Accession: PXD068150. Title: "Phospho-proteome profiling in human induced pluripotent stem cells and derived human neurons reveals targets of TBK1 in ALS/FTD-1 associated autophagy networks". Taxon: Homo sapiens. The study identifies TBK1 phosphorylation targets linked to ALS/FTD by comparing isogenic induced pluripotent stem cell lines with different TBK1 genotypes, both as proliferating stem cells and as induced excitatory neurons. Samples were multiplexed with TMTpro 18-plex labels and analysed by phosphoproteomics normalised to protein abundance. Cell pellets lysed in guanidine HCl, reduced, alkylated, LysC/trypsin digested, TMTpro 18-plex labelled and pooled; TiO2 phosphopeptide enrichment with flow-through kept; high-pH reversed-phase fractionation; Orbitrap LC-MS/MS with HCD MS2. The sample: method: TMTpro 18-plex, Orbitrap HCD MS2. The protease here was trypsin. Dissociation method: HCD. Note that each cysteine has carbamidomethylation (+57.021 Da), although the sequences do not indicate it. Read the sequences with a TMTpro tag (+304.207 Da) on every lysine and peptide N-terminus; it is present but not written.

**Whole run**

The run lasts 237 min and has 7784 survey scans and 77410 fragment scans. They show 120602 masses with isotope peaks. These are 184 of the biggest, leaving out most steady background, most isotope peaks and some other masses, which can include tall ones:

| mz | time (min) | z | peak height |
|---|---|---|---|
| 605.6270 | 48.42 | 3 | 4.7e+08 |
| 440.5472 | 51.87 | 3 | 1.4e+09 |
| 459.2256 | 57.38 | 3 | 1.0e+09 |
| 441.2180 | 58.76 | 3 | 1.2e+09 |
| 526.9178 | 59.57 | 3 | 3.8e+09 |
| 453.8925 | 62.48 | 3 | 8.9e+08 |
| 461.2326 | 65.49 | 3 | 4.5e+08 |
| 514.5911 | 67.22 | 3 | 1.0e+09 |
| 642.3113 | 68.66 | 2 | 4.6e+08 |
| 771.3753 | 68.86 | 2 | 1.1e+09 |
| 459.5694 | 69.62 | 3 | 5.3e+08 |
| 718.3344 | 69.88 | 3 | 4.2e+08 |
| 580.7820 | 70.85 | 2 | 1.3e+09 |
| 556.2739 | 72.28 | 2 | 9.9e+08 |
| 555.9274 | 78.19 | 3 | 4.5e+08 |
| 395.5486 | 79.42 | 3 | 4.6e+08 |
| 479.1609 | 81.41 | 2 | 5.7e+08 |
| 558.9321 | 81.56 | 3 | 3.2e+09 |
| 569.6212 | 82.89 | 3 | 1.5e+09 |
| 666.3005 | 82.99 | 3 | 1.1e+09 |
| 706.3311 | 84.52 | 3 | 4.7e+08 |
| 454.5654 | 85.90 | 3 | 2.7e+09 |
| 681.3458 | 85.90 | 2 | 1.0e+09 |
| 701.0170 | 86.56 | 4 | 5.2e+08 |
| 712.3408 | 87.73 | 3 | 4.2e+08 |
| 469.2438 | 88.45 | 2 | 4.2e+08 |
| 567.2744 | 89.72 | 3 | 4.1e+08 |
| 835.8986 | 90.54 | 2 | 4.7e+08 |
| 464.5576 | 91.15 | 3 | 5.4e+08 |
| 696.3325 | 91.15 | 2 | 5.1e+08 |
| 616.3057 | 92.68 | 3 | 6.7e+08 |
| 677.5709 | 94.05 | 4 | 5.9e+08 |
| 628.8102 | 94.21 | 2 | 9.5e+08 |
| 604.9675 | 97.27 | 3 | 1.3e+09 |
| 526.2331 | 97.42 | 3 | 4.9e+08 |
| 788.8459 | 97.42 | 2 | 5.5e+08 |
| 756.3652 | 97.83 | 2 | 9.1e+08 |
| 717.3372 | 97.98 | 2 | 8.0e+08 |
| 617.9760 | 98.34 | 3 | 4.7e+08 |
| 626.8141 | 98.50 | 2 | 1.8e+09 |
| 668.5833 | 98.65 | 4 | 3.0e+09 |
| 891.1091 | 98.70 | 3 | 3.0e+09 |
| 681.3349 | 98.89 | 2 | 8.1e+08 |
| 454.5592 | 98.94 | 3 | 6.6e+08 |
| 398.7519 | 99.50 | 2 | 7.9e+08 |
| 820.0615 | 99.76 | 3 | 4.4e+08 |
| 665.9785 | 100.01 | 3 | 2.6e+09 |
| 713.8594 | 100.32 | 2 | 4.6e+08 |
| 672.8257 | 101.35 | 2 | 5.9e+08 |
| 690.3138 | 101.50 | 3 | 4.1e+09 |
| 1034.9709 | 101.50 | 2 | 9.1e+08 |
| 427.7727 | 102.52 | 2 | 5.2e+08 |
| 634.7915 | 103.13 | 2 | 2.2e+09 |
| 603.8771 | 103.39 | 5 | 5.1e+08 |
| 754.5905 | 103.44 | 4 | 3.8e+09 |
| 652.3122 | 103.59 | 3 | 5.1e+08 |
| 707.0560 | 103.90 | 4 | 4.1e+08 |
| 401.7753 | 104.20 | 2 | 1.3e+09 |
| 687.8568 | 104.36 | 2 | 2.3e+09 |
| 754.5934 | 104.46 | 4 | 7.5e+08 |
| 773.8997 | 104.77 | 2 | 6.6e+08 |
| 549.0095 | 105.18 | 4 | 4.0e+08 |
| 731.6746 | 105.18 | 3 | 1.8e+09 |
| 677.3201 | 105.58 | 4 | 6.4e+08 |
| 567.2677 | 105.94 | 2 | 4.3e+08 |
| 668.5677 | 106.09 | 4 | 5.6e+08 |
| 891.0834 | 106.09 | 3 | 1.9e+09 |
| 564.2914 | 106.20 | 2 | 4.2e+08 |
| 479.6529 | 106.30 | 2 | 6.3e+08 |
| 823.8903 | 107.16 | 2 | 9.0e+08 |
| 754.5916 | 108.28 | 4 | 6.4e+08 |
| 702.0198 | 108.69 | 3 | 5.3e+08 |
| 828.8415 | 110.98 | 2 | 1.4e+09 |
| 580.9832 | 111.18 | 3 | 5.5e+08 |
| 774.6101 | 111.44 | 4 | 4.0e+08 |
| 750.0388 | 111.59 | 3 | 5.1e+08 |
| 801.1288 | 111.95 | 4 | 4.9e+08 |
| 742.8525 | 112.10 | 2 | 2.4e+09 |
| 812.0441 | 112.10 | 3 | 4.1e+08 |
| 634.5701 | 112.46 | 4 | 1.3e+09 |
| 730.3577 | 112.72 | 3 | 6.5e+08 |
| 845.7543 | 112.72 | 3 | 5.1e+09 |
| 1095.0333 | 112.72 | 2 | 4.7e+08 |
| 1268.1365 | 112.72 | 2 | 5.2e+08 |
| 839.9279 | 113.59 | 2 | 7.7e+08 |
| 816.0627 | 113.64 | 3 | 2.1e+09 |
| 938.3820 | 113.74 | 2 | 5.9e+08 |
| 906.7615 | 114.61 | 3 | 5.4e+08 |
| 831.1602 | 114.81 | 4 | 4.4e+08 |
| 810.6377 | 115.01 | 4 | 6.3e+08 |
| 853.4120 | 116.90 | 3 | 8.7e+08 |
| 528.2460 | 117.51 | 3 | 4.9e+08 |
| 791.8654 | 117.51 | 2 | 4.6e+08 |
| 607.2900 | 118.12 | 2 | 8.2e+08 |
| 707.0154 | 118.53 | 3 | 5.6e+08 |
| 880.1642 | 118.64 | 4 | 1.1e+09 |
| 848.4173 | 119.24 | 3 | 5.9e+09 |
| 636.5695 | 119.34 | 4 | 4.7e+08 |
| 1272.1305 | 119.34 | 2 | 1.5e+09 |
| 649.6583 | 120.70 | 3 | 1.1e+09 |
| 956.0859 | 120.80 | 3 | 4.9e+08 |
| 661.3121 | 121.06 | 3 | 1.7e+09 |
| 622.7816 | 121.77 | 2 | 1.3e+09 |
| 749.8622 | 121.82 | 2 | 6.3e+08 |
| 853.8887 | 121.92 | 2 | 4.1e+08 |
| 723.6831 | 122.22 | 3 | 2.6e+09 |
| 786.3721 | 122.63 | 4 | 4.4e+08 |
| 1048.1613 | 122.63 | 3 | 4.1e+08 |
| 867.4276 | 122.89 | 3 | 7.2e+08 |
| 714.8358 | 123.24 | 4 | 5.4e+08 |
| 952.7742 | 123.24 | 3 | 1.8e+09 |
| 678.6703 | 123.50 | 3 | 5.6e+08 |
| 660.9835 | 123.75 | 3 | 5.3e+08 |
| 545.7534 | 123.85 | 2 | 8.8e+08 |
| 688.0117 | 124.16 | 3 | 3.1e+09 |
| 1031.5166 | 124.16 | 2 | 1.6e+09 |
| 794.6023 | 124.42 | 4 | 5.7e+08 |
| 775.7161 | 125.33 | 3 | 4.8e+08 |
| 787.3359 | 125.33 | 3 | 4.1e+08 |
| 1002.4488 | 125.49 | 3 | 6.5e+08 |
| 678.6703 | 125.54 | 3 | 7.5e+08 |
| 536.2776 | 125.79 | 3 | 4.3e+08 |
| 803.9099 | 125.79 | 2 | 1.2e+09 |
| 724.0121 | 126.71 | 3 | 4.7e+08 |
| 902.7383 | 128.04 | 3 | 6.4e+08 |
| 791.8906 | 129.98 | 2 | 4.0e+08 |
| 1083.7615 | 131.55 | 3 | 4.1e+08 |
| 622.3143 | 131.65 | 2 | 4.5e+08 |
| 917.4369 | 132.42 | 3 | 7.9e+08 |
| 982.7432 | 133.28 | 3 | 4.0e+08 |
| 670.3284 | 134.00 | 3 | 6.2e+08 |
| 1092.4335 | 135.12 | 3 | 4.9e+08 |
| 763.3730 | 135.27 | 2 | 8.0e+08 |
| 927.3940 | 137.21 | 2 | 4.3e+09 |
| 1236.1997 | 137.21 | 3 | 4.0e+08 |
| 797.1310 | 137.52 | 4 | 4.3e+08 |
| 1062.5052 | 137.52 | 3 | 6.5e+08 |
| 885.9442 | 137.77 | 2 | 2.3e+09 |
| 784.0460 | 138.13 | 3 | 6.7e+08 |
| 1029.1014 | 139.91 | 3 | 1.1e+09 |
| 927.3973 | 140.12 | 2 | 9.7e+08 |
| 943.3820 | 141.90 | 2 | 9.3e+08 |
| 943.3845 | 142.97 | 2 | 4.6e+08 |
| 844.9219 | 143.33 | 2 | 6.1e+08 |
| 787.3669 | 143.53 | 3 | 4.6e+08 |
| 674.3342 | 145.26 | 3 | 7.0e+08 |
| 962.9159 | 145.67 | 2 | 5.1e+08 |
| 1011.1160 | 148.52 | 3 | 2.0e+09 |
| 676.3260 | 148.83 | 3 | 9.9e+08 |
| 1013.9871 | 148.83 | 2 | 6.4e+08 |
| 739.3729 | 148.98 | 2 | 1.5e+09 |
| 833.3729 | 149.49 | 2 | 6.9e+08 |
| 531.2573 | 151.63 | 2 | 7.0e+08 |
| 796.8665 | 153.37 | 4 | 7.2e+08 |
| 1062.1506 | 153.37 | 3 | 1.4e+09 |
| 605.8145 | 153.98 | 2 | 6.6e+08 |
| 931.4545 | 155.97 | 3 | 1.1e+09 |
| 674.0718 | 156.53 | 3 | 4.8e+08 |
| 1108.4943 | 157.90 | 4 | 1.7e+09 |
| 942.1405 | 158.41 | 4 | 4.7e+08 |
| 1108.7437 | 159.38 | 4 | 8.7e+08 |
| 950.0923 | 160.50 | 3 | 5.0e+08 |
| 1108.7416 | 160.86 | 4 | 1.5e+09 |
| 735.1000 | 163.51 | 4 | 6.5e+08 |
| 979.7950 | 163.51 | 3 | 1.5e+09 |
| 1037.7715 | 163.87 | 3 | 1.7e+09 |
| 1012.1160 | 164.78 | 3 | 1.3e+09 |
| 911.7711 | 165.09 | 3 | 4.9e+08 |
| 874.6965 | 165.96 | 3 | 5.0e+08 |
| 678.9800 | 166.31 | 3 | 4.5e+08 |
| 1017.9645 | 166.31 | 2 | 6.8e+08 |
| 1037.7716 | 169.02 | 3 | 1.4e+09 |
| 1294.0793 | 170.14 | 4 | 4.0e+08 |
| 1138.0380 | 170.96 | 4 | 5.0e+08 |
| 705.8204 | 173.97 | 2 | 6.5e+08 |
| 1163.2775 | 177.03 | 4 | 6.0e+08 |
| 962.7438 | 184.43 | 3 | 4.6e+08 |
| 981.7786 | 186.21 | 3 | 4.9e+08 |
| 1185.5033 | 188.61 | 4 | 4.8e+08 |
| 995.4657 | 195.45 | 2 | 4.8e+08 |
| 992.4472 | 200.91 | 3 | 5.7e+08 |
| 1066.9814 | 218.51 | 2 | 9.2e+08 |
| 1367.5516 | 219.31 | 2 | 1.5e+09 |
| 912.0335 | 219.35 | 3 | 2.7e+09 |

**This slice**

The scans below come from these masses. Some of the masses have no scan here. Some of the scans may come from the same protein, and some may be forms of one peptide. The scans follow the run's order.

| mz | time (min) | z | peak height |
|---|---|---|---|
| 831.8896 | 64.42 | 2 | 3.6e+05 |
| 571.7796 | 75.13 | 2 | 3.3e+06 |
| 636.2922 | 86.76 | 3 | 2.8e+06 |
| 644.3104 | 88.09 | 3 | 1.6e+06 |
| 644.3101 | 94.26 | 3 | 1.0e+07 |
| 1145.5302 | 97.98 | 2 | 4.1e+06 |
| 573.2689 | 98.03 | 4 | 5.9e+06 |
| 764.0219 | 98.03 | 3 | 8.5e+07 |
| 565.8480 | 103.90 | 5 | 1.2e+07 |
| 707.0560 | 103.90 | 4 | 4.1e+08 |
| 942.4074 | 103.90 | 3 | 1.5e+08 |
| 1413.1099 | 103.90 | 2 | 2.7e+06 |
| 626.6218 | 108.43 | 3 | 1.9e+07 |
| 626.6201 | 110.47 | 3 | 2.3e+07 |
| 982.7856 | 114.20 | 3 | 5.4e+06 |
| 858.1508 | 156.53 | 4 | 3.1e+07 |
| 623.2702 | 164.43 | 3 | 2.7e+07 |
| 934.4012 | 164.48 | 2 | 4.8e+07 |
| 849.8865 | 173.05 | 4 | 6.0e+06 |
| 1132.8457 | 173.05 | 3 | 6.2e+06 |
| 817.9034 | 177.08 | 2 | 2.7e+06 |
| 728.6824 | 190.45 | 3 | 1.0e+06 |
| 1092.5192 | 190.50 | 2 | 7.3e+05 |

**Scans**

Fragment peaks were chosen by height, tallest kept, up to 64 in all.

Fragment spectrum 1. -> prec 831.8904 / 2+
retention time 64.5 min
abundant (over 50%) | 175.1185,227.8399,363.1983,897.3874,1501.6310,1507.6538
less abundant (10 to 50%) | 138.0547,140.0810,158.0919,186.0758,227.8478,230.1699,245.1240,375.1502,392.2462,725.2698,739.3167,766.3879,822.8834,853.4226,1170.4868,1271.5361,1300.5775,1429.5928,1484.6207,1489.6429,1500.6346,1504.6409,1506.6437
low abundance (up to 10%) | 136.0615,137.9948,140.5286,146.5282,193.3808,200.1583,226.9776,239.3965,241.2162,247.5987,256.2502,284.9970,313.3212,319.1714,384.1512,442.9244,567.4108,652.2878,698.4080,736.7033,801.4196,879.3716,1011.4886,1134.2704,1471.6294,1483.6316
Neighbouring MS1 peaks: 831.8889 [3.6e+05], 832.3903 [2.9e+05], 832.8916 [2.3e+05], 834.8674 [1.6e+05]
Peak labels: 175.1185 y1 +R, 363.1983 y3 +TS, 652.2878 y6 +SSD, 739.3167 y7 +S, 897.3874 y9 +SA, 1170.4868 y12 +SAD, 1271.5361 y13 +T, 392.2462 b1 +S, 766.3879 b5, 853.4226 b6 +S, 1011.4886 b8 +AS, 1300.5775 b11 +SSD, 158.0919 y1-NH3, 245.1240 y2-NH3, 879.3716 y9-H2O, 822.8834 prec-H2O²⁺, 375.1502 internal-TSAD
Putative peptide: STSADSASSSDTSR (0.99)
Protein: Serine/arginine repetitive matrix protein 2 (SRRM2, Q9UQ35)

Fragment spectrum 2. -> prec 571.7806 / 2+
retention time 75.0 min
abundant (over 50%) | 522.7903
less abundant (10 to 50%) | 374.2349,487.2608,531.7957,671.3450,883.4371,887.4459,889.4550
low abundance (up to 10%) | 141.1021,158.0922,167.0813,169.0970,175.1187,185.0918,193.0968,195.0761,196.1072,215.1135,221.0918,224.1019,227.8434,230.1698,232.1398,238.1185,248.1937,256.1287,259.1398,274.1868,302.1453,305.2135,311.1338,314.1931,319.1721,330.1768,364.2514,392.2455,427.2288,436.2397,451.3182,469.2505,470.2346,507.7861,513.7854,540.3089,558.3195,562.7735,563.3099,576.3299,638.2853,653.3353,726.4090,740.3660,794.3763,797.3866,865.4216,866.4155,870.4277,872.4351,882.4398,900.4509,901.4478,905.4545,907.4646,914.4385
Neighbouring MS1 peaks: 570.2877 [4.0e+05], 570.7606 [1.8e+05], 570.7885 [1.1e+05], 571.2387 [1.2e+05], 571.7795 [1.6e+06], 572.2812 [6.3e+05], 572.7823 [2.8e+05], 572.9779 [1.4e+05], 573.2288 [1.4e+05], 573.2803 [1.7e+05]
Peak labels: 175.1187 y1 +R, 232.1398 y2 +G, 319.1721 y3 +S, 487.2608 y5 +PA, 671.3450 y7 +PS, 158.0922 y1-NH3, 215.1135 y2-NH3, 302.1453 y3-NH3, 469.2505 y5-H2O, 470.2346 y5-NH3, 653.3353 y7-H2O, 558.3195 b3-H3PO4, 638.2853 b3-H2O, 726.4090 b5-H3PO4, 522.7903 prec-H3PO4²⁺, 562.7735 prec-H2O²⁺, 141.1021 internal-PA-CO, 167.0813 internal-PS-H2O, 169.0970 internal-PA, 185.0918 internal-PS, 238.1185 internal-SPA-H2O, 256.1287 internal-SPA, 305.2135 tag ion
Putative peptide: S[Phospho]PSPASGR (0.80) / SPS[Phospho]PASGR (0.15)
Protein: Serine/arginine repetitive matrix protein 2 (SRRM2, Q9UQ35)

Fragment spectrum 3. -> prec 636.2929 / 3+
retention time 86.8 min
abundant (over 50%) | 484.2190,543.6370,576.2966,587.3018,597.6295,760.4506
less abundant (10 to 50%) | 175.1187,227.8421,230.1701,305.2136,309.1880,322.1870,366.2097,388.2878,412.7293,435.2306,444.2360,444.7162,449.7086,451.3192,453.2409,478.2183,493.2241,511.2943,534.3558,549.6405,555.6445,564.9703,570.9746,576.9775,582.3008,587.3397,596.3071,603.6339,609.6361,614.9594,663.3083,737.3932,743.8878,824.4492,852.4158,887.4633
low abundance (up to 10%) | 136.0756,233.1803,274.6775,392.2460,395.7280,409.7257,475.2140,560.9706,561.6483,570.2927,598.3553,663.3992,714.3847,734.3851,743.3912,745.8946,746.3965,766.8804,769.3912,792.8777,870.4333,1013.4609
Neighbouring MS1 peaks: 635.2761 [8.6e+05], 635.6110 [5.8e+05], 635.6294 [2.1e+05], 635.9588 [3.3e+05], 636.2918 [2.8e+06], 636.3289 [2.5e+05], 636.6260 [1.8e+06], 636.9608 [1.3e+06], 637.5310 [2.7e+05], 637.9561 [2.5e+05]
Peak labels: 451.3192 y1 +K, 598.3553 y2 +M[Oxidation], 824.4492 y4 +PE, 412.7293 y4²⁺, 392.2460 b1 +S, 274.6775 b2²⁺ +R, 534.3558 y2-CH4SO, 663.3992 y3-CH4SO, 760.4506 y4-CH4SO, 309.1880 b3-H3PO4²⁺, 366.2097 b4-H3PO4²⁺, 409.7257 b5-H3PO4²⁺, 449.7086 b5-H2O²⁺, 493.2241 b6-H3PO4²⁺, 603.6339 prec-H3PO4³⁺, 614.9594 prec-CH4SO³⁺, 305.2136 tag ion
Putative peptide: SRS[Phospho]NSS[Phospho]PEM[Oxidation]K (0.50) / SRS[Phospho]NS[Phospho]SPEM[Oxidation]K (0.45)
Protein: Serine/arginine repetitive matrix protein 2 (SRRM2, Q9UQ35)

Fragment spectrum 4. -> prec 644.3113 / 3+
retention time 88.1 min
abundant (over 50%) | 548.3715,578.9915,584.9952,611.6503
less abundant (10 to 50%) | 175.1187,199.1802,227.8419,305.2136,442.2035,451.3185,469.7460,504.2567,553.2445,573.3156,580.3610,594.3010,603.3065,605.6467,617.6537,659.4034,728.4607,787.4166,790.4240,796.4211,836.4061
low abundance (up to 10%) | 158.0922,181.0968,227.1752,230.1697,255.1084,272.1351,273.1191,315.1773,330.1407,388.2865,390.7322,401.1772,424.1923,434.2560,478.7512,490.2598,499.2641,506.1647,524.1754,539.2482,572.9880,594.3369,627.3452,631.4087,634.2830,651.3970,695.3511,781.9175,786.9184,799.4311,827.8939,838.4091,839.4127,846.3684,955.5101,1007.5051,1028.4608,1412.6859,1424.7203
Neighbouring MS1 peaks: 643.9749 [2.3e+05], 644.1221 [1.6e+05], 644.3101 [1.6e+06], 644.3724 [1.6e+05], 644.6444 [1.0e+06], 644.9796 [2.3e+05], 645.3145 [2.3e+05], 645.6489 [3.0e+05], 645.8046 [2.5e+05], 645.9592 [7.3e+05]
Peak labels: 451.3185 y1 +K, 548.3715 y2 +P, 434.2560 b1 +E, 695.3511 b4 +SSS, 469.7460 b6²⁺ +SR, 553.2445 b7²⁺ +S[Phospho], 631.4087 y3-H3PO4, 728.4607 y4-H3PO4, 1007.5051 b7-H3PO4, 504.2567 b7-H3PO4²⁺, 611.6503 prec-H3PO4³⁺, 305.2136 tag ion
Putative peptide: ESSSSRS[Phospho]PT[Phospho]PK (0.98)
Protein: Serine/arginine repetitive matrix protein 2 (SRRM2, Q9UQ35)

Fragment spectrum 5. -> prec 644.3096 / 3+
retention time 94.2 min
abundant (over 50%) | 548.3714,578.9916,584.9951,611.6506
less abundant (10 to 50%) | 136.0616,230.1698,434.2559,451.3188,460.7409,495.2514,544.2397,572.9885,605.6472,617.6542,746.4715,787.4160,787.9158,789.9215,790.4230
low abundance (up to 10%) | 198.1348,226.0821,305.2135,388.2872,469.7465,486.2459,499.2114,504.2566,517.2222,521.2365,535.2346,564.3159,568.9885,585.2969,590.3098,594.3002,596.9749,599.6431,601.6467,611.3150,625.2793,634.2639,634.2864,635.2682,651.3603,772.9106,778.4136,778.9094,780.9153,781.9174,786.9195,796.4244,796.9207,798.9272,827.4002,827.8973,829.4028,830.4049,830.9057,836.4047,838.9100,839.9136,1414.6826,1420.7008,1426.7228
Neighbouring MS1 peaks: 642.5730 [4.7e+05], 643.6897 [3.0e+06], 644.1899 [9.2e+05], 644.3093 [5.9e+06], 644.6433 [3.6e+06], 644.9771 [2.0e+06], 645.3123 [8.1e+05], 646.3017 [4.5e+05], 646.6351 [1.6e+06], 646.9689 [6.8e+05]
Peak labels: 451.3188 y1 +K, 548.3714 y2 +P, 746.4715 y4 +PT, 434.2559 b1 +E, 590.3098 b3-H3PO4, 460.7409 b6-H3PO4²⁺, 544.2397 b7-H3PO4²⁺, 611.6506 prec-H3PO4³⁺, 305.2135 tag ion
Putative peptide: ES[Phospho]SSSRS[Phospho]PTPK (0.35) / ESS[Phospho]SSRS[Phospho]PTPK (0.25) / ESSSS[Phospho]RS[Phospho]PTPK (0.20) / ESSS[Phospho]SRS[Phospho]PTPK (0.15)
Protein: Serine/arginine repetitive matrix protein 2 (SRRM2, Q9UQ35)

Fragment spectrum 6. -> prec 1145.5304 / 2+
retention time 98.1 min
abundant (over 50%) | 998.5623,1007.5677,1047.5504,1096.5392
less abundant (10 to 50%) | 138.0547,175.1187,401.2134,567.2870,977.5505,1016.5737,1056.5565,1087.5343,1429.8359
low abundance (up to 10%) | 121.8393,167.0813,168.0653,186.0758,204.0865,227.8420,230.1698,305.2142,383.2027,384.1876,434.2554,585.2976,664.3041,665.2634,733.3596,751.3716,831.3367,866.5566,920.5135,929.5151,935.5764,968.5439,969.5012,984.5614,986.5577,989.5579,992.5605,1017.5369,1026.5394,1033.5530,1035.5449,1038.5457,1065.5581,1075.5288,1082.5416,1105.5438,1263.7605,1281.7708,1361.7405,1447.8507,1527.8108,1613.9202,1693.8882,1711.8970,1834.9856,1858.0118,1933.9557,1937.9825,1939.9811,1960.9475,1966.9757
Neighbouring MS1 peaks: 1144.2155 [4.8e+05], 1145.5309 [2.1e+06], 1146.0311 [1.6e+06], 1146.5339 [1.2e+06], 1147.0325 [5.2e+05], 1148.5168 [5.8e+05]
Peak labels: 175.1187 y1 +R, 401.2134 y3 +PE, 665.2634 y5 +PS[Phospho], 434.2554 b1 +E, 866.5566 b2 +K, 1033.5530 b3 +S[Phospho], 1361.7405 b6 +ATR, 383.2027 y3-H2O, 384.1876 y3-NH3, 567.2870 y5-H3PO4, 831.3367 y7-H3PO4, 935.5764 b3-H3PO4, 1263.7605 b6-H3PO4, 1527.8108 b8-H3PO4, 1096.5392 prec-H3PO4²⁺, 305.2142 tag ion
Putative peptide: EKS[Phospho]ATRPS[Phospho]PS[Phospho]PER (0.95)
Protein: Serine/arginine repetitive matrix protein 2 (SRRM2, Q9UQ35)

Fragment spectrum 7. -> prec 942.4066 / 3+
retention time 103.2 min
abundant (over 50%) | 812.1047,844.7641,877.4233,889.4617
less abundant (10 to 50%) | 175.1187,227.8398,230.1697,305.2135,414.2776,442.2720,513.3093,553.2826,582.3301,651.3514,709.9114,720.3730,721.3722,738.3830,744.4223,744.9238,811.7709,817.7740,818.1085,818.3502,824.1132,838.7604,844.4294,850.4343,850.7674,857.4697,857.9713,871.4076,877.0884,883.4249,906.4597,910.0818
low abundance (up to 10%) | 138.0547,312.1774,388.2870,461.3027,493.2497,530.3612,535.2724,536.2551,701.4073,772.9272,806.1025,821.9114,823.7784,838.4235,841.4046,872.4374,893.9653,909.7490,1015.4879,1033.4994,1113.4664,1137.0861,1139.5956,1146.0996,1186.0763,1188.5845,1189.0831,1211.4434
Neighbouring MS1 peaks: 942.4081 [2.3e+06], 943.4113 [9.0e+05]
Peak labels: 175.1187 y1 +R, 312.1774 y2 +H, 553.2826 y5 +PGS, 721.3722 y7 +PA, 889.4617 y9 +PA, 709.9114 y11²⁺ +PK, 906.4597 y14²⁺ +PES[Phospho], 442.2720 b1 +H, 513.3093 b2 +A, 535.2724 y5-H2O, 536.2551 y5-NH3, 872.4374 y9-NH3, 744.4223 y12-H3PO4²⁺, 857.4697 y14-H3PO4²⁺, 582.3301 b3-H3PO4, 414.2776 a1, 909.7490 prec-H3PO4³⁺, 305.2135 tag ion, 744.9238 y12-H3PO4²⁺ M+1, 857.9713 y14-H3PO4²⁺ M+1, 910.0818 prec-H3PO4³⁺ M+1
Putative peptide: HAS[Phospho]S[Phospho]S[Phospho]PES[Phospho]PKPAPAPGSHR (0.99)
Protein: Serine/arginine repetitive matrix protein 2 (SRRM2, Q9UQ35)

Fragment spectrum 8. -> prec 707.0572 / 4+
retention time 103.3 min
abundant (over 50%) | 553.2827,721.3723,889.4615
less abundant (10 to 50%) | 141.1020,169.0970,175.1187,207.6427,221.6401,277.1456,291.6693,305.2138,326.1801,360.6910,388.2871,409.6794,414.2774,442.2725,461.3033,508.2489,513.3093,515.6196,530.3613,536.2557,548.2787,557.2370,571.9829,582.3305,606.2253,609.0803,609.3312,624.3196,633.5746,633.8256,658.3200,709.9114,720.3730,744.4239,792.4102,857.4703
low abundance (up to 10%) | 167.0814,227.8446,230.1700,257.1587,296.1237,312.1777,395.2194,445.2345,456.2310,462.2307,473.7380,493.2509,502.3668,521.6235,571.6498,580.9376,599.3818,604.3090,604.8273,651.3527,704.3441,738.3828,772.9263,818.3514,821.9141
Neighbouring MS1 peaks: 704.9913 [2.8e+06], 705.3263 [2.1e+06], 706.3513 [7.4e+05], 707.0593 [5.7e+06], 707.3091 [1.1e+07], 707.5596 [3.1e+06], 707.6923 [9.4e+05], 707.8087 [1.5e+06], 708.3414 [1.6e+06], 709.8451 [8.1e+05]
Same neutral mass as scan 7, in a different charge state and at about the same time. Recurring here: scan 7's b1, b2, y1, y2, y5, y7, y9 and y11²⁺.
Peak labels: 175.1187 y1 +R, 312.1777 y2 +H, 456.2310 y4 +GS, 553.2827 y5 +P, 277.1456 y5²⁺, 624.3196 y6 +A, 721.3723 y7 +P, 792.4102 y8 +A, 889.4615 y9 +P, 445.2345 y9²⁺, 709.9114 y11²⁺ +PK, 442.2725 b1 +H, 221.6401 b1²⁺, 513.3093 b2 +A, 257.1587 b2²⁺, 536.2557 y5-NH3, 704.3441 y7-NH3, 744.4239 y12-H3PO4²⁺, 857.4703 y14-H3PO4²⁺, 582.3305 b3-H3PO4, 291.6693 b3-H3PO4²⁺, 414.2774 a1, 141.1020 internal-PA-CO, 169.0970 internal-PA, 502.3668 internal-PK-CO, 530.3613 internal-PK, 305.2138 tag ion
Putative peptide: HAS[Phospho]S[Phospho]S[Phospho]PES[Phospho]PKPAPAPGSHR (0.99)
Protein: Serine/arginine repetitive matrix protein 2 (SRRM2, Q9UQ35)

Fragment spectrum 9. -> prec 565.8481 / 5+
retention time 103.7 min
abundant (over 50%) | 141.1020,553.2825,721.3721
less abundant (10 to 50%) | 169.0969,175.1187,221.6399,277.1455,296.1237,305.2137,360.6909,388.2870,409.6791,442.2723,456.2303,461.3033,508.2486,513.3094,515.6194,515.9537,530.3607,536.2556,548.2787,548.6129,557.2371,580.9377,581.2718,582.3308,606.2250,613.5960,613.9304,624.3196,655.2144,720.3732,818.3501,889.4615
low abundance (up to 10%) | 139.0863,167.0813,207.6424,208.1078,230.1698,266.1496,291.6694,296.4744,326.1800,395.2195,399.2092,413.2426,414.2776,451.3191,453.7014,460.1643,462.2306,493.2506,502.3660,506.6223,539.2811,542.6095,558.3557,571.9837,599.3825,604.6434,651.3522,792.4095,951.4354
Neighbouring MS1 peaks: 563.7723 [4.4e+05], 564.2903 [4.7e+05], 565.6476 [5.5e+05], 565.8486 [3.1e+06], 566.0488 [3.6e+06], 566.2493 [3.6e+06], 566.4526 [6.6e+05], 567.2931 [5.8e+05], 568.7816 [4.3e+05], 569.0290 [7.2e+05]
Same neutral mass as scan 8, at another charge and at about the same time. Recurring here: scan 8's y1, y4, y5, y5²⁺, y6, y7, y8 and y9.
Peak labels: 175.1187 y1 +R, 399.2092 y3 +SH, 456.2303 y4 +G, 553.2825 y5 +P, 277.1455 y5²⁺, 624.3196 y6 +A, 721.3721 y7 +P, 792.4095 y8 +A, 889.4615 y9 +P, 604.6434 y14³⁺, 442.2723 b1 +H, 221.6399 b1²⁺, 513.3094 b2 +A, 536.2556 y5-NH3, 582.3308 b3-H3PO4, 291.6694 b3-H3PO4²⁺, 655.2144 b8-H3PO4²⁺, 414.2776 a1, 266.1496 internal-PAP, 305.2137 tag ion
Putative peptide: HAS[Phospho]S[Phospho]S[Phospho]PES[Phospho]PKPAPAPGSHR (0.98)
Protein: Serine/arginine repetitive matrix protein 2 (SRRM2, Q9UQ35)

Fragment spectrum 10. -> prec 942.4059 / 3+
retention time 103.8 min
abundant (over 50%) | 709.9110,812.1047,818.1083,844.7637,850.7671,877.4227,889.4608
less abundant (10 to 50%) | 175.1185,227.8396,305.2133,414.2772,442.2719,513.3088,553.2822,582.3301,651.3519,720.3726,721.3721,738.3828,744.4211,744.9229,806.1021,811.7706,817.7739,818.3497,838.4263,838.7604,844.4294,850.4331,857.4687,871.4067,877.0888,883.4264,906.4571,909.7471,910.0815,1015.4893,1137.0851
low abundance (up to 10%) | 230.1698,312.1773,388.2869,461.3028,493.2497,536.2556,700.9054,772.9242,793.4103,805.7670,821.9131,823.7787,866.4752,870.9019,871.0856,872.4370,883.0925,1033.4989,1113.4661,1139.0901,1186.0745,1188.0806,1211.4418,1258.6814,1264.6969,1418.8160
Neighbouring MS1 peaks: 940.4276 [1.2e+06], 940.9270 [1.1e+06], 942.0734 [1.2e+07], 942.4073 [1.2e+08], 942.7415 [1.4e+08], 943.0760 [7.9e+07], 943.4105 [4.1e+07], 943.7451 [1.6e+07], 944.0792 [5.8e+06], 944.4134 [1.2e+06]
The same precursor as scan 7. Recurring here: that scan's b2, y1, y2, y5, y7, y9, y11²⁺ and y14²⁺.
Peak labels: 175.1185 y1 +R, 312.1773 y2 +H, 553.2822 y5 +PGS, 721.3721 y7 +PA, 889.4608 y9 +PA, 1418.8160 y11 +PK, 709.9110 y11²⁺, 793.4103 y12²⁺ +S[Phospho], 906.4571 y14²⁺ +PE, 442.2719 b1 +H, 513.3088 b2 +A, 536.2556 y5-NH3, 872.4370 y9-NH3, 700.9054 y11-H2O²⁺, 744.4211 y12-H3PO4²⁺, 857.4687 y14-H3PO4²⁺, 582.3301 b3-H3PO4, 414.2772 a1, 909.7471 prec-H3PO4³⁺, 305.2133 tag ion, 744.9229 y12-H3PO4²⁺ M+1, 910.0815 prec-H3PO4³⁺ M+1
Putative peptide: HAS[Phospho]S[Phospho]S[Phospho]PES[Phospho]PKPAPAPGSHR (0.99)
Protein: Serine/arginine repetitive matrix protein 2 (SRRM2, Q9UQ35)

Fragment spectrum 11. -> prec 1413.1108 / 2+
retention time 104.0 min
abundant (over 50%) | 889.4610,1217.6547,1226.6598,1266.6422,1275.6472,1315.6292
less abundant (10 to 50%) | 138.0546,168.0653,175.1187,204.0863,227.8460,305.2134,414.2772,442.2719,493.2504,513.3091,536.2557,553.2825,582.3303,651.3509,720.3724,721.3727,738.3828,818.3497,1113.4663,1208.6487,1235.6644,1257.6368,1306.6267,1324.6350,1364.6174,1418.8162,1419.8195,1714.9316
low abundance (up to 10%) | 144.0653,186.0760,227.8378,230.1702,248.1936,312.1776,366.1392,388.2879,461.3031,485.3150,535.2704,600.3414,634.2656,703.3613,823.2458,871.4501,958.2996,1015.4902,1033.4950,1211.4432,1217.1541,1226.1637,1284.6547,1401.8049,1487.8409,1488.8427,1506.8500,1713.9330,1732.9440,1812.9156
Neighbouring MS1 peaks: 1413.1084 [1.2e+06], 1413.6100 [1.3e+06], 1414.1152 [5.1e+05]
Same neutral mass as scan 9, at another charge and at about the same time. The peaks in common include scan 9's b1, b2, y1, y5, y7 and y9.
Peak labels: 175.1187 y1 +R, 312.1776 y2 +H, 553.2825 y5 +PGS, 721.3727 y7 +PA, 889.4610 y9 +PA, 1418.8162 y11 +PK, 442.2719 b1 +H, 513.3091 b2 +A, 535.2704 y5-H2O, 536.2557 y5-NH3, 703.3613 y7-H2O, 871.4501 y9-H2O, 1487.8409 y12-H3PO4, 1713.9330 y14-H3PO4, 582.3303 b3-H3PO4, 414.2772 a1, 485.3150 a2, 305.2134 tag ion, 1419.8195 y11 M+1, 1488.8427 y12-H3PO4 M+1, 1714.9316 y14-H3PO4 M+1
Putative peptide: HAS[Phospho]S[Phospho]S[Phospho]PES[Phospho]PKPAPAPGSHR (0.95)
Protein: Serine/arginine repetitive matrix protein 2 (SRRM2, Q9UQ35)

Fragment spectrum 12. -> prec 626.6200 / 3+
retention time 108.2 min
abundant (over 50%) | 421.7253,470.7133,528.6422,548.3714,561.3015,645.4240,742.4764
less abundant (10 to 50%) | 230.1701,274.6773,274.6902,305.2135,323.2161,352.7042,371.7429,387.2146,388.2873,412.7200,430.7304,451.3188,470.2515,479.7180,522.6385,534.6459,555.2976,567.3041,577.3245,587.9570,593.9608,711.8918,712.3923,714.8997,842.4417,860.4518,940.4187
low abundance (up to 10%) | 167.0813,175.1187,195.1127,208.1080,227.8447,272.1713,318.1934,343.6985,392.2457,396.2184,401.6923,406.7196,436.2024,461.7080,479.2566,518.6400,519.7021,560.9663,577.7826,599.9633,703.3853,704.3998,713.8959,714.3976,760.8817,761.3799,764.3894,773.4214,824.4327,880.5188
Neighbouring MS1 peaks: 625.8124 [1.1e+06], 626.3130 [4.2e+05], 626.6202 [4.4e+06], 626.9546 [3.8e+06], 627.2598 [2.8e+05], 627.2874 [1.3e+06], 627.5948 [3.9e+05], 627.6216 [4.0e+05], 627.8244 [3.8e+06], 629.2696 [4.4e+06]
Peak labels: 451.3188 y1 +K, 548.3714 y2 +P, 274.6902 y2²⁺, 645.4240 y3 +P, 323.2161 y3²⁺, 742.4764 y4 +P, 371.7429 y4²⁺, 392.2457 b1 +S, 274.6773 b2²⁺ +R, 318.1934 b3²⁺ +S, 401.6923 b4²⁺ +S[Phospho], 704.3998 b4-H3PO4, 352.7042 b4-H3PO4²⁺, 436.2024 b5-H3PO4²⁺, 519.7021 b6-H3PO4²⁺, 593.9608 prec-H3PO4³⁺, 305.2135 tag ion
Putative peptide: SRSS[Phospho]S[Phospho]S[Phospho]PPPK (0.90) / SRS[Phospho]SS[Phospho]S[Phospho]PPPK (0.05)
Protein: Serine/arginine repetitive matrix protein 2 (SRRM2, Q9UQ35)

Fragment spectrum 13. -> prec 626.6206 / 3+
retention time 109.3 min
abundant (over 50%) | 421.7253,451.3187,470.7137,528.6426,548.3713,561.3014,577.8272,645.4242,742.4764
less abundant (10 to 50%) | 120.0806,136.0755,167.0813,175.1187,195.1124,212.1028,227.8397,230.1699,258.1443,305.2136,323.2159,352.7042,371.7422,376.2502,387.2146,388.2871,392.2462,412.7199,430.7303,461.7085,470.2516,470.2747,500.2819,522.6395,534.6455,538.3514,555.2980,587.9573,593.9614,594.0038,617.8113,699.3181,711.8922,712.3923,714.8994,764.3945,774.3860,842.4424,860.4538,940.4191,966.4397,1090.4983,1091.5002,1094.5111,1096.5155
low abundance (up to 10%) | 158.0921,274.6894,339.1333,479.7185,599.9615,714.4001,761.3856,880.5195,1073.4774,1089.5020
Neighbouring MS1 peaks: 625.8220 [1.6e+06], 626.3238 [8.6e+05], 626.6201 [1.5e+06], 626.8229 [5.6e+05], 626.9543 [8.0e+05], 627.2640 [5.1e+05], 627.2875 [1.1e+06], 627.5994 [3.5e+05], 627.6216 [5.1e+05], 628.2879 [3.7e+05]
The same precursor as scan 12. Recurring here: that scan's b1, y1, y2, y2²⁺, y3, y3²⁺, y4 and y4²⁺.
Peak labels: 451.3187 y1 +K, 548.3713 y2 +P, 274.6894 y2²⁺, 645.4242 y3 +P, 323.2159 y3²⁺, 742.4764 y4 +P, 371.7422 y4²⁺, 392.2462 b1 +S, 352.7042 b4-H3PO4²⁺, 593.9614 prec-H3PO4³⁺, 305.2136 tag ion
Putative peptide: SRSS[Phospho]S[Phospho]S[Phospho]PPPK (0.70) / SRS[Phospho]SS[Phospho]S[Phospho]PPPK (0.25)
Protein: Serine/arginine repetitive matrix protein 2 (SRRM2, Q9UQ35)

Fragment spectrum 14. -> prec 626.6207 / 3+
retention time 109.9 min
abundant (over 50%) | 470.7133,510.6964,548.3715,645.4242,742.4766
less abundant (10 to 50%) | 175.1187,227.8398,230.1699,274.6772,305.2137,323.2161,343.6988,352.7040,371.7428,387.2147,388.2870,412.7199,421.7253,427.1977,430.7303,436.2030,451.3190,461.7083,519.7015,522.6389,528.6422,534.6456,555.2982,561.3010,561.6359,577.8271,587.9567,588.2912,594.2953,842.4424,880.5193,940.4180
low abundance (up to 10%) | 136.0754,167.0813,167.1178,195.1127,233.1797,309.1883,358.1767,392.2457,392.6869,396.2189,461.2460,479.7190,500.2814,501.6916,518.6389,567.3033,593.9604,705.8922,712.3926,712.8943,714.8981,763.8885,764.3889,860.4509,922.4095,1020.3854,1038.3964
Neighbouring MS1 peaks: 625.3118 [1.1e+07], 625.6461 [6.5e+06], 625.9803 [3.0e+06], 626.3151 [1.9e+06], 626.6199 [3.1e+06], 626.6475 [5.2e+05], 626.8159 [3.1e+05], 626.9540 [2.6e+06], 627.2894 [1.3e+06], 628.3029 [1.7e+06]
The same precursor as scan 12, but 2 min later. A modification may sit on another residue here, which would move the fragments between the two sites. Recurring here: that scan's b1, b2²⁺, y1, y2, y3, y3²⁺, y4 and y4²⁺.
Peak labels: 451.3190 y1 +K, 548.3715 y2 +P, 645.4242 y3 +P, 323.2161 y3²⁺, 742.4766 y4 +P, 371.7428 y4²⁺, 392.2457 b1 +S, 274.6772 b2²⁺ +R, 358.1767 b3²⁺ +S[Phospho], 309.1883 b3-H3PO4²⁺, 392.6869 b4-H3PO4²⁺, 436.2030 b5-H3PO4²⁺, 1038.3964 b6-H3PO4, 519.7015 b6-H3PO4²⁺, 593.9604 prec-H3PO4³⁺, 305.2137 tag ion, 594.2953 prec-H3PO4³⁺ M+1
Putative peptide: SRS[Phospho]S[Phospho]SS[Phospho]PPPK (0.50) / SRS[Phospho]SS[Phospho]S[Phospho]PPPK (0.40)
Protein: Serine/arginine repetitive matrix protein 2 (SRRM2, Q9UQ35)

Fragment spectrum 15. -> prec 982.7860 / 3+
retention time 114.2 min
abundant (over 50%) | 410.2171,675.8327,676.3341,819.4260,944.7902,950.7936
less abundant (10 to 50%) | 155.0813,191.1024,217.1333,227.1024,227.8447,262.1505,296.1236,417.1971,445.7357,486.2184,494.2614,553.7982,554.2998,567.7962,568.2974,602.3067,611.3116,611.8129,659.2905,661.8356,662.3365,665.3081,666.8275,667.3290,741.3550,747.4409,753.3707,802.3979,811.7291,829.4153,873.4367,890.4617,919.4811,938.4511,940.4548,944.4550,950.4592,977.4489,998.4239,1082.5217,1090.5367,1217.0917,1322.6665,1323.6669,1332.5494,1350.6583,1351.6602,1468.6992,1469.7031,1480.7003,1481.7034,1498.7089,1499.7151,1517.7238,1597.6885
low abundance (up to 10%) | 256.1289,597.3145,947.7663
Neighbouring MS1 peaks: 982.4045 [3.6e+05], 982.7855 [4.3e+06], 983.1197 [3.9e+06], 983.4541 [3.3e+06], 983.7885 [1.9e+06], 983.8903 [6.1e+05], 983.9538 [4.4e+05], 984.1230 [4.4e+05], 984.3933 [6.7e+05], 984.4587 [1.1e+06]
Peak labels: 191.1024 y2 +TA, 417.1971 y4 +PE, 819.4260 b5, 410.2171 b5²⁺, 890.4617 b6 +A, 445.7357 b6²⁺, 494.2614 b7²⁺ +P, 567.7962 b8²⁺ +F, 611.3116 b9²⁺ +S, 1350.6583 b10 +E, 675.8327 b10²⁺, 486.2184 y5-H3PO4, 1498.7089 y15-H3PO4, 802.3979 b5-NH3, 873.4367 b6-NH3, 602.3067 b9-H2O²⁺, 666.8275 b10-H2O²⁺, 1322.6665 a10, 256.1289 internal-PGT, 568.2974 b8²⁺ M+1, 611.8129 b9²⁺ M+1, 667.3290 b10-H2O²⁺ M+1, 676.3341 b10²⁺ M+1, 1323.6669 a10 M+1, 1351.6602 b10 M+1, 1499.7151 y15-H3PO4 M+1
Putative peptide: RGEGDAPFSEPGTTSTQRPSS[Phospho]PETA (0.70) / RGEGDAPFSEPGTTSTQRPS[Phospho]SPETA (0.05) / RGEGDAPFSEPGTTS[Phospho]TQRPSSPETA (0.05)
Protein: Serine/arginine repetitive matrix protein 2 (SRRM2, Q9UQ35), if the peptide is right

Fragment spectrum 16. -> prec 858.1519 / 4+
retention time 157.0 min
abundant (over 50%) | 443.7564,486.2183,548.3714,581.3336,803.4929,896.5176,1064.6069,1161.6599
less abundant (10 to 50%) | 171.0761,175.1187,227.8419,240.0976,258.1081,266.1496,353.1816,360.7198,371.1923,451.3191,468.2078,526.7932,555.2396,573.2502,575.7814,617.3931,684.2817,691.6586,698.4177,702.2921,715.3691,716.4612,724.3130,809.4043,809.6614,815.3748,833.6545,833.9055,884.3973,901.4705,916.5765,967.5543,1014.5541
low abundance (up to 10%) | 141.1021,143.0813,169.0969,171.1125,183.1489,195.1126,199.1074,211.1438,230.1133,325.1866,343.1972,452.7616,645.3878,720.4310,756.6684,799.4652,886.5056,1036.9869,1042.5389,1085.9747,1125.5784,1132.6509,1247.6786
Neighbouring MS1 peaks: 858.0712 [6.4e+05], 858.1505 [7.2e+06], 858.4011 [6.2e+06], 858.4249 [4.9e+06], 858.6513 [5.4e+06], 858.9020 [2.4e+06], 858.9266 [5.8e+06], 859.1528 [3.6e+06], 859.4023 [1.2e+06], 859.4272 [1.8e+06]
Peak labels: 175.1187 y1 +R, 698.4177 y6, 799.4652 y7 +T, 896.5176 y8 +P, 967.5543 y9 +A, 1064.6069 y10 +P, 1161.6599 y11 +P, 581.3336 y11²⁺, 720.4310 b4, 360.7198 b4²⁺, 1042.5389 y20-H3PO4²⁺, 886.5056 b6-H3PO4, 443.7564 b6-H3PO4²⁺, 575.7814 b8-H3PO4²⁺, 1085.9747 b17-H3PO4²⁺, 833.6545 prec-H3PO4⁴⁺, 266.1496 internal-PPA, 833.9055 prec-H3PO4⁴⁺ M+1
Putative peptide: SATRPS[Phospho]PS[Phospho]PERSS[Phospho]TGPEPPAPTPLLAER (0.35) / SATRPS[Phospho]PS[Phospho]PERS[Phospho]STGPEPPAPTPLLAER (0.35) / SATRPS[Phospho]PS[Phospho]PERSST[Phospho]GPEPPAPTPLLAER (0.20)
Protein: Serine/arginine repetitive matrix protein 2 (SRRM2, Q9UQ35)

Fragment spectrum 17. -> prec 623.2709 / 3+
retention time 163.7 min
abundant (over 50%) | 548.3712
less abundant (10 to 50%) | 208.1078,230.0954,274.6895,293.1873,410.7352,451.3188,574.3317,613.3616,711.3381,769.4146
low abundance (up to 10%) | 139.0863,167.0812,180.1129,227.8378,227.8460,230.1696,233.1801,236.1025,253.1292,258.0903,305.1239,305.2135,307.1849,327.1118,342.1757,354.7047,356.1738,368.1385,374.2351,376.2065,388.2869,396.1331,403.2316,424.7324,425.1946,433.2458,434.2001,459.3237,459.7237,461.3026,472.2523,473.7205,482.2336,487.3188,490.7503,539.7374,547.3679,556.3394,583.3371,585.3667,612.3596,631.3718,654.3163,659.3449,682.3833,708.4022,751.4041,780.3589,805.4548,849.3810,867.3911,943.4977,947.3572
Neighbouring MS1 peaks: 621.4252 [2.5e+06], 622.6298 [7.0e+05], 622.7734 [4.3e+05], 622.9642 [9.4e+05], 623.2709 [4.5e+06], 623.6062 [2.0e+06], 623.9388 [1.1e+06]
Peak labels: 451.3188 y1 +K, 548.3712 y2 +P, 274.6895 y2²⁺, 708.4022 y3 +C, 354.7047 y3²⁺, 805.4548 y4 +P, 403.2316 y4²⁺, 487.3188 b2-H3PO4, 654.3163 b3-H3PO4, 711.3381 b4-H3PO4, 305.2135 tag ion
Putative peptide: S[Phospho]LS[Phospho]GSS[Phospho]PCPK (0.70) / S[Phospho]LSGS[Phospho]S[Phospho]PCPK (0.15) / S[Phospho]LS[Phospho]GS[Phospho]SPCPK (0.15)
Protein: Serine/arginine repetitive matrix protein 2 (SRRM2, Q9UQ35)

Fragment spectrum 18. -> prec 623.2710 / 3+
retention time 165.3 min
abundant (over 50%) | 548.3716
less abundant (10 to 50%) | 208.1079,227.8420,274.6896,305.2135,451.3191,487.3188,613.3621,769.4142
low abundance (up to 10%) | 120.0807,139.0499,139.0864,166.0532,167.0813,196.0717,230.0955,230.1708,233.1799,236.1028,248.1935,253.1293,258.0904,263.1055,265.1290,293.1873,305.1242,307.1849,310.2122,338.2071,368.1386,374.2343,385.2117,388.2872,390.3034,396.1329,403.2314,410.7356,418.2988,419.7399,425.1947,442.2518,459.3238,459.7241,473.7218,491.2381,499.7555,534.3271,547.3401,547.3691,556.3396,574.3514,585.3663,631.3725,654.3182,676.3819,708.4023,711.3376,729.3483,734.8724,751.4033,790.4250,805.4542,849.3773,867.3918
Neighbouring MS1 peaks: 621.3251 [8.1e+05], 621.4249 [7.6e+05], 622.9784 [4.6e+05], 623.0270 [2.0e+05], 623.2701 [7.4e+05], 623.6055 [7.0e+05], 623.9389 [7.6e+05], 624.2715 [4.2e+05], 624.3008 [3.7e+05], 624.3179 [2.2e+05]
Peak labels: 451.3191 y1 +K, 548.3716 y2 +P, 274.6896 y2²⁺, 708.4023 y3 +C, 805.4542 y4 +P, 403.2314 y4²⁺, 729.3483 b4, 487.3188 b2-H3PO4, 574.3514 b3-H3PO4, 654.3182 b3-H2O, 631.3725 b4-H3PO4, 711.3376 b4-H2O, 230.0955 internal-PC-CO, 258.0904 internal-PC, 305.2135 tag ion
Putative peptide: S[Phospho]LSGS[Phospho]S[Phospho]PCPK (0.98)
Protein: Serine/arginine repetitive matrix protein 2 (SRRM2, Q9UQ35)

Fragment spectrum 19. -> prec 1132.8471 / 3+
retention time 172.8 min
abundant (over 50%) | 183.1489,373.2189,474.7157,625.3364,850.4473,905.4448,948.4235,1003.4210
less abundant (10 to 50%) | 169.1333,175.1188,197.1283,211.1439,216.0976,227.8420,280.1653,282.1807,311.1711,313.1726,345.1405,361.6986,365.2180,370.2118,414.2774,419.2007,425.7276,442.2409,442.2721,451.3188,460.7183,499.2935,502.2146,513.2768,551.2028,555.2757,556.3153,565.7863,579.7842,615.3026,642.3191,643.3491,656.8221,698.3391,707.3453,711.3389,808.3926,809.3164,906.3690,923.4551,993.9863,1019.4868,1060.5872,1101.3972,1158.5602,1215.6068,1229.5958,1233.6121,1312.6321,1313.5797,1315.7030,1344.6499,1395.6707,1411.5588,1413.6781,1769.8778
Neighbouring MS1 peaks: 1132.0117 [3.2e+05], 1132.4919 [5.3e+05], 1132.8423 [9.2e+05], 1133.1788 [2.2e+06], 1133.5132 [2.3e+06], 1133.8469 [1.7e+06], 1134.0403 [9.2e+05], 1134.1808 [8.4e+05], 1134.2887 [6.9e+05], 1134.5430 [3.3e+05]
Peak labels: 175.1188 y1 +R, 373.2189 y3 +PT, 1101.3972 y9, 551.2028 y9²⁺, 1411.5588 y12 +PVN, 442.2721 b1 +H, 499.2935 b2 +G, 556.3153 b3 +G, 948.4235 b6 +S[Phospho]PQ, 474.7157 b6²⁺, 1158.5602 b8 +PL, 579.7842 b8²⁺, 1229.5958 b9 +A, 615.3026 b9²⁺, 442.2409 y4-H3PO4, 513.2768 y5-H3PO4, 642.3191 y6-H3PO4, 809.3164 y7-H3PO4, 906.3690 y8-H3PO4, 1003.4210 y9-H3PO4, 502.2146 y9-H3PO4²⁺, 1313.5797 y12-H3PO4, 625.3364 b4-H3PO4, 313.1726 b4-H3PO4²⁺, 361.6986 b5-H3PO4²⁺, 850.4473 b6-H3PO4, 425.7276 b6-H3PO4²⁺, 1060.5872 b8-H3PO4, 1312.6321 b10-H2O, 656.8221 b10-H2O²⁺, 1413.6781 b11-H2O, 707.3453 b11-H2O²⁺, 1344.6499 b23-H3PO4²⁺, 414.2774 a1, 169.1333 internal-PV-CO, 183.1489 internal-PL-CO, 197.1283 internal-PV, 211.1439 internal-PL, 216.0976 internal-SQ, 282.1807 internal-PLA, 311.1711 internal-PVN, 345.1405 internal-SQE, 555.2757 internal-PLSQE
Putative peptide: HGGS[Phospho]PQPLATTPLSQEPVNPPS[Phospho]EAS[Phospho]PTR (0.98)
Protein: Serine/arginine repetitive matrix protein 2 (SRRM2, Q9UQ35)

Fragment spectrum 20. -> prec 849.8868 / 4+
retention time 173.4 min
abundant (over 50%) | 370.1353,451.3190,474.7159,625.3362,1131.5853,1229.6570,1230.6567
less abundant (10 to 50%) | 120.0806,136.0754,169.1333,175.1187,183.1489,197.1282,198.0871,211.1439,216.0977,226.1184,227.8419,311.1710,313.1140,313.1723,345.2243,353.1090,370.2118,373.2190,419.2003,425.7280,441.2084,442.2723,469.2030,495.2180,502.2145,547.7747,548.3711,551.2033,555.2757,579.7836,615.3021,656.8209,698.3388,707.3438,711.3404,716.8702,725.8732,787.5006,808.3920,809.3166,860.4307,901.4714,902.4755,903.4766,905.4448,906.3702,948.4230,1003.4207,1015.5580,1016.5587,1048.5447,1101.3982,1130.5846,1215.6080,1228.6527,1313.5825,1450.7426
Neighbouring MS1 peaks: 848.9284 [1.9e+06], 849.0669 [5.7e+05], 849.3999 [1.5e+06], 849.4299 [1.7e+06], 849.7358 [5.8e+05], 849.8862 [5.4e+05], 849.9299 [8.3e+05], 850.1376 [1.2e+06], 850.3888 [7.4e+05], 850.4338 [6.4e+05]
The same neutral mass as scan 19, in a different charge state. Shared peaks include scan 19's b6, b6²⁺, b8²⁺, b9²⁺, y1, y3, y9 and y9²⁺.
Peak labels: 175.1187 y1 +R, 373.2190 y3 +PT, 1101.3982 y9, 551.2033 y9²⁺, 442.2723 b1 +H, 948.4230 b6, 474.7159 b6²⁺, 579.7836 b8²⁺ +PL, 615.3021 b9²⁺ +A, 809.3166 y7-H3PO4, 906.3702 y8-H3PO4, 1003.4207 y9-H3PO4, 502.2145 y9-H3PO4²⁺, 1313.5825 y12-H3PO4, 625.3362 b4-H3PO4, 313.1723 b4-H3PO4²⁺, 425.7280 b6-H3PO4²⁺, 656.8209 b10-H2O²⁺, 707.3438 b11-H2O²⁺, 311.1710 internal-PVN, 555.2757 internal-PLSQE
Putative peptide: HGGS[Phospho]PQPLATTPLSQEPVNPPS[Phospho]EAS[Phospho]PTR (0.90)
Protein: Serine/arginine repetitive matrix protein 2 (SRRM2, Q9UQ35)

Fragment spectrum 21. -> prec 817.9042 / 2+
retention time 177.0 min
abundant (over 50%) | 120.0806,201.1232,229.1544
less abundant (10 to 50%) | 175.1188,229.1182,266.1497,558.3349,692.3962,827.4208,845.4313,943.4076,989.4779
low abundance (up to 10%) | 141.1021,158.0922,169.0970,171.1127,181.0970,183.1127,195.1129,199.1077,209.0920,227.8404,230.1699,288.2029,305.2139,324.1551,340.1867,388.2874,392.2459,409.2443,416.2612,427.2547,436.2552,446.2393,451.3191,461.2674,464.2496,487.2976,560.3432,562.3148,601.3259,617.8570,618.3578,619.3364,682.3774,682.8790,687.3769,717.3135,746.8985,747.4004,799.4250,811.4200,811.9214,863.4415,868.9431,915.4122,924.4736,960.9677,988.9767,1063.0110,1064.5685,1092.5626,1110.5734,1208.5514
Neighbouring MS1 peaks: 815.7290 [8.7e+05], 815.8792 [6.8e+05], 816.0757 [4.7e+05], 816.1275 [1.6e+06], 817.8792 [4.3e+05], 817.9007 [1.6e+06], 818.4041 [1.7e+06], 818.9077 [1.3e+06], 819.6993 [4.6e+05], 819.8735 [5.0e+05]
Peak labels: 229.1544 y2 +PL, 427.2547 y4 +PT, 692.3962 y7 +PPA, 392.2459 b1 +S, 717.3135 b4 +S[Phospho]TG, 943.4076 b6 +PE, 1208.5514 b9 +PPA, 409.2443 y4-H2O, 461.2674 b2-H3PO4, 562.3148 b3-H3PO4, 619.3364 b4-H3PO4, 845.4313 b6-H3PO4, 1110.5734 b9-H3PO4, 915.4122 a6, 266.1497 internal-PPA, 324.1551 internal-PEP, 464.2496 internal-PPAPT, 305.2139 tag ion
Putative peptide: SS[Phospho]TGPEPPAPTPL (0.70) / SST[Phospho]GPEPPAPTPL (0.25)
Protein: Serine/arginine repetitive matrix protein 2 (SRRM2, Q9UQ35)

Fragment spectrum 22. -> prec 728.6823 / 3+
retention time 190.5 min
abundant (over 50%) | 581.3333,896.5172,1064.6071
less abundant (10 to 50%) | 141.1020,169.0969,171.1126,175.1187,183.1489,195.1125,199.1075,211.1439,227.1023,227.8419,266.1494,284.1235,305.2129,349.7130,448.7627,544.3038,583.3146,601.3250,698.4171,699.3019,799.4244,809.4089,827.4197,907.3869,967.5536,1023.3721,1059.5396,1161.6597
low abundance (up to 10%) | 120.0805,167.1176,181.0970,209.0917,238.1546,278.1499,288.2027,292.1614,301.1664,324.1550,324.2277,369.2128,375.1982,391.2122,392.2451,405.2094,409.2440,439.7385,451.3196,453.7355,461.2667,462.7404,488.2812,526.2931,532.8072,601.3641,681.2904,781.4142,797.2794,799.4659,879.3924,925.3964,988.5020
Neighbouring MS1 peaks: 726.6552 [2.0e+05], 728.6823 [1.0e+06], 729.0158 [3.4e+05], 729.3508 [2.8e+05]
Peak labels: 175.1187 y1 +R, 375.1982 y3 +AE, 488.2812 y4 +L, 601.3641 y5 +L, 698.4171 y6 +P, 349.7130 y6²⁺, 799.4659 y7 +T, 896.5172 y8 +P, 448.7627 y8²⁺, 967.5536 y9 +A, 1064.6071 y10 +P, 532.8072 y10²⁺, 1161.6597 y11 +P, 581.3333 y11²⁺, 392.2451 b1 +S, 797.2794 b4 +S[Phospho]T[Phospho]G, 1023.3721 b6 +PE, 461.2667 b2-H3PO4, 699.3019 b4-H3PO4, 925.3964 b6-H3PO4, 141.1020 internal-PA-CO, 167.1176 internal-PP-CO, 169.0969 internal-PA, 171.1126 internal-PT-CO, 181.0970 internal-PT-H2O, 183.1489 internal-PL-CO, 195.1125 internal-PP, 199.1075 internal-PT, 209.0917 internal-PE-H2O, 211.1439 internal-PL, 227.1023 internal-PE, 266.1494 internal-PPA, 284.1235 internal-GPE, 324.1550 internal-PEP, 324.2277 internal-PLL, 409.2440 internal-PTPL, 305.2129 tag ion
Putative peptide: SS[Phospho]T[Phospho]GPEPPAPTPLLAER (0.98)
Protein: Serine/arginine repetitive matrix protein 2 (SRRM2, Q9UQ35)

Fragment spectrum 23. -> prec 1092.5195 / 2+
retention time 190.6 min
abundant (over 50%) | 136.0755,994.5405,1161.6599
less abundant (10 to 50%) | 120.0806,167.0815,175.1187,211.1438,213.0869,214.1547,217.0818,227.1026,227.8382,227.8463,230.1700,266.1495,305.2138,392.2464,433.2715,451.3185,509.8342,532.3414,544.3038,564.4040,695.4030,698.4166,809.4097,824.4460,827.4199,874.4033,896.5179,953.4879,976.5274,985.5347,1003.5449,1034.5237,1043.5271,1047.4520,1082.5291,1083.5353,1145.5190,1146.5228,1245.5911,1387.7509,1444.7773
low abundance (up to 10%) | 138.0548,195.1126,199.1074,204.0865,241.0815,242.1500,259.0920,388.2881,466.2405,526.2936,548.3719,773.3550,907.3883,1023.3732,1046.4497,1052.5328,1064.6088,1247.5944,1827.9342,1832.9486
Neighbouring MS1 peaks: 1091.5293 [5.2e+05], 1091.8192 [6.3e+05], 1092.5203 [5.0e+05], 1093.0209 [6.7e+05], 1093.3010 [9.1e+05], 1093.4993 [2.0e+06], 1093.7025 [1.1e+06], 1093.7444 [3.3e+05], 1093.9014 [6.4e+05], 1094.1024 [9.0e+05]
Same neutral mass as scan 22, at another charge and at about the same time. Shared peaks include that scan's b1, b6, y1, y6, y8, y10 and y11.
Peak labels: 175.1187 y1 +R, 698.4166 y6, 896.5179 y8 +PT, 1064.6088 y10 +PA, 1161.6599 y11 +P, 1387.7509 y13 +PE, 1444.7773 y14 +G, 392.2464 b1 +S, 1023.3732 b6, 1043.5271 prec-H3PO4²⁺, 266.1495 internal-PPA, 305.2138 tag ion
Putative peptide: SS[Phospho]T[Phospho]GPEPPAPTPLLAER (0.85) / S[Phospho]S[Phospho]TGPEPPAPTPLLAER (0.05) / S[Phospho]ST[Phospho]GPEPPAPTPLLAER (0.05)
Protein: Serine/arginine repetitive matrix protein 2 (SRRM2, Q9UQ35)

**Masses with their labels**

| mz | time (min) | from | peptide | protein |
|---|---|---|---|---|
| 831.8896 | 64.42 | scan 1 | STSADSASSSDTSR | SRRM2 |
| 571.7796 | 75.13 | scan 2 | S[Phospho]PSPASGR (site uncertain) | SRRM2 |
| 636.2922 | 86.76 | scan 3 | SRS[Phospho]NSS[Phospho]PEM[Oxidation]K (site uncertain) | SRRM2 |
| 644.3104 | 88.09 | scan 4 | ESSSSRS[Phospho]PT[Phospho]PK | SRRM2 |
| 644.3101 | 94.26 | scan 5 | ES[Phospho]SSSRS[Phospho]PTPK (site uncertain) | SRRM2 |
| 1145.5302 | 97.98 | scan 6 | EKS[Phospho]ATRPS[Phospho]PS[Phospho]PER | SRRM2 |
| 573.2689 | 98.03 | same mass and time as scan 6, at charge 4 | EKS[Phospho]ATRPS[Phospho]PS[Phospho]PER | SRRM2 |
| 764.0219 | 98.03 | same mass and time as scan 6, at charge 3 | EKS[Phospho]ATRPS[Phospho]PS[Phospho]PER | SRRM2 |
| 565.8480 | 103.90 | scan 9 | HAS[Phospho]S[Phospho]S[Phospho]PES[Phospho]PKPAPAPGSHR | SRRM2 |
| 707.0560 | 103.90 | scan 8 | HAS[Phospho]S[Phospho]S[Phospho]PES[Phospho]PKPAPAPGSHR | SRRM2 |
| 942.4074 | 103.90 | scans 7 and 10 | HAS[Phospho]S[Phospho]S[Phospho]PES[Phospho]PKPAPAPGSHR | SRRM2 |
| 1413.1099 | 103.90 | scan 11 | HAS[Phospho]S[Phospho]S[Phospho]PES[Phospho]PKPAPAPGSHR | SRRM2 |
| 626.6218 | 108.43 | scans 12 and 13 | SRSS[Phospho]S[Phospho]S[Phospho]PPPK (site uncertain) | SRRM2 |
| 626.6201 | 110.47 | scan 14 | SRS[Phospho]S[Phospho]SS[Phospho]PPPK (site uncertain) | SRRM2 |
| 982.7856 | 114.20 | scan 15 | RGEGDAPFSEPGTTSTQRPSS[Phospho]PETA (uncertain) | SRRM2, if the peptide is right |
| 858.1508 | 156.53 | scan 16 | SATRPS[Phospho]PS[Phospho]PERSS[Phospho]TGPEPPAPTPLLAER (site uncertain) | SRRM2 |
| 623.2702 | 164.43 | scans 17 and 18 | S[Phospho]LSGS[Phospho]S[Phospho]PCPK | SRRM2 |
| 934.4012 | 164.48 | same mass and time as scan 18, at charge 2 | S[Phospho]LSGS[Phospho]S[Phospho]PCPK | SRRM2 |
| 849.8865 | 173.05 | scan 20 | HGGS[Phospho]PQPLATTPLSQEPVNPPS[Phospho]EAS[Phospho]PTR | SRRM2 |
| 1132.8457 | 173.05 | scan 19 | HGGS[Phospho]PQPLATTPLSQEPVNPPS[Phospho]EAS[Phospho]PTR | SRRM2 |
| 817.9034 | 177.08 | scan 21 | SS[Phospho]TGPEPPAPTPL (site uncertain) | SRRM2 |
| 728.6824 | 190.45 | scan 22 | SS[Phospho]T[Phospho]GPEPPAPTPLLAER | SRRM2 |
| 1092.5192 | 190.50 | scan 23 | SS[Phospho]T[Phospho]GPEPPAPTPLLAER (site uncertain) | SRRM2 |

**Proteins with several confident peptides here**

- Scans 1, 2, 3, 4, 5, 6, 7, 8, 9, 10, 11, 12, 13, 14, 16, 17, 18, 19, 20, 21, 22 and 23: 12 peptides of Serine/arginine repetitive matrix protein 2 (SRRM2, Q9UQ35). These scans cover residues 176-186, 263-276, 295-302, 344-401, 433-451, 741-750, 778-787 and 815-824 of its 2752 residues. Scan 15 may belong here too.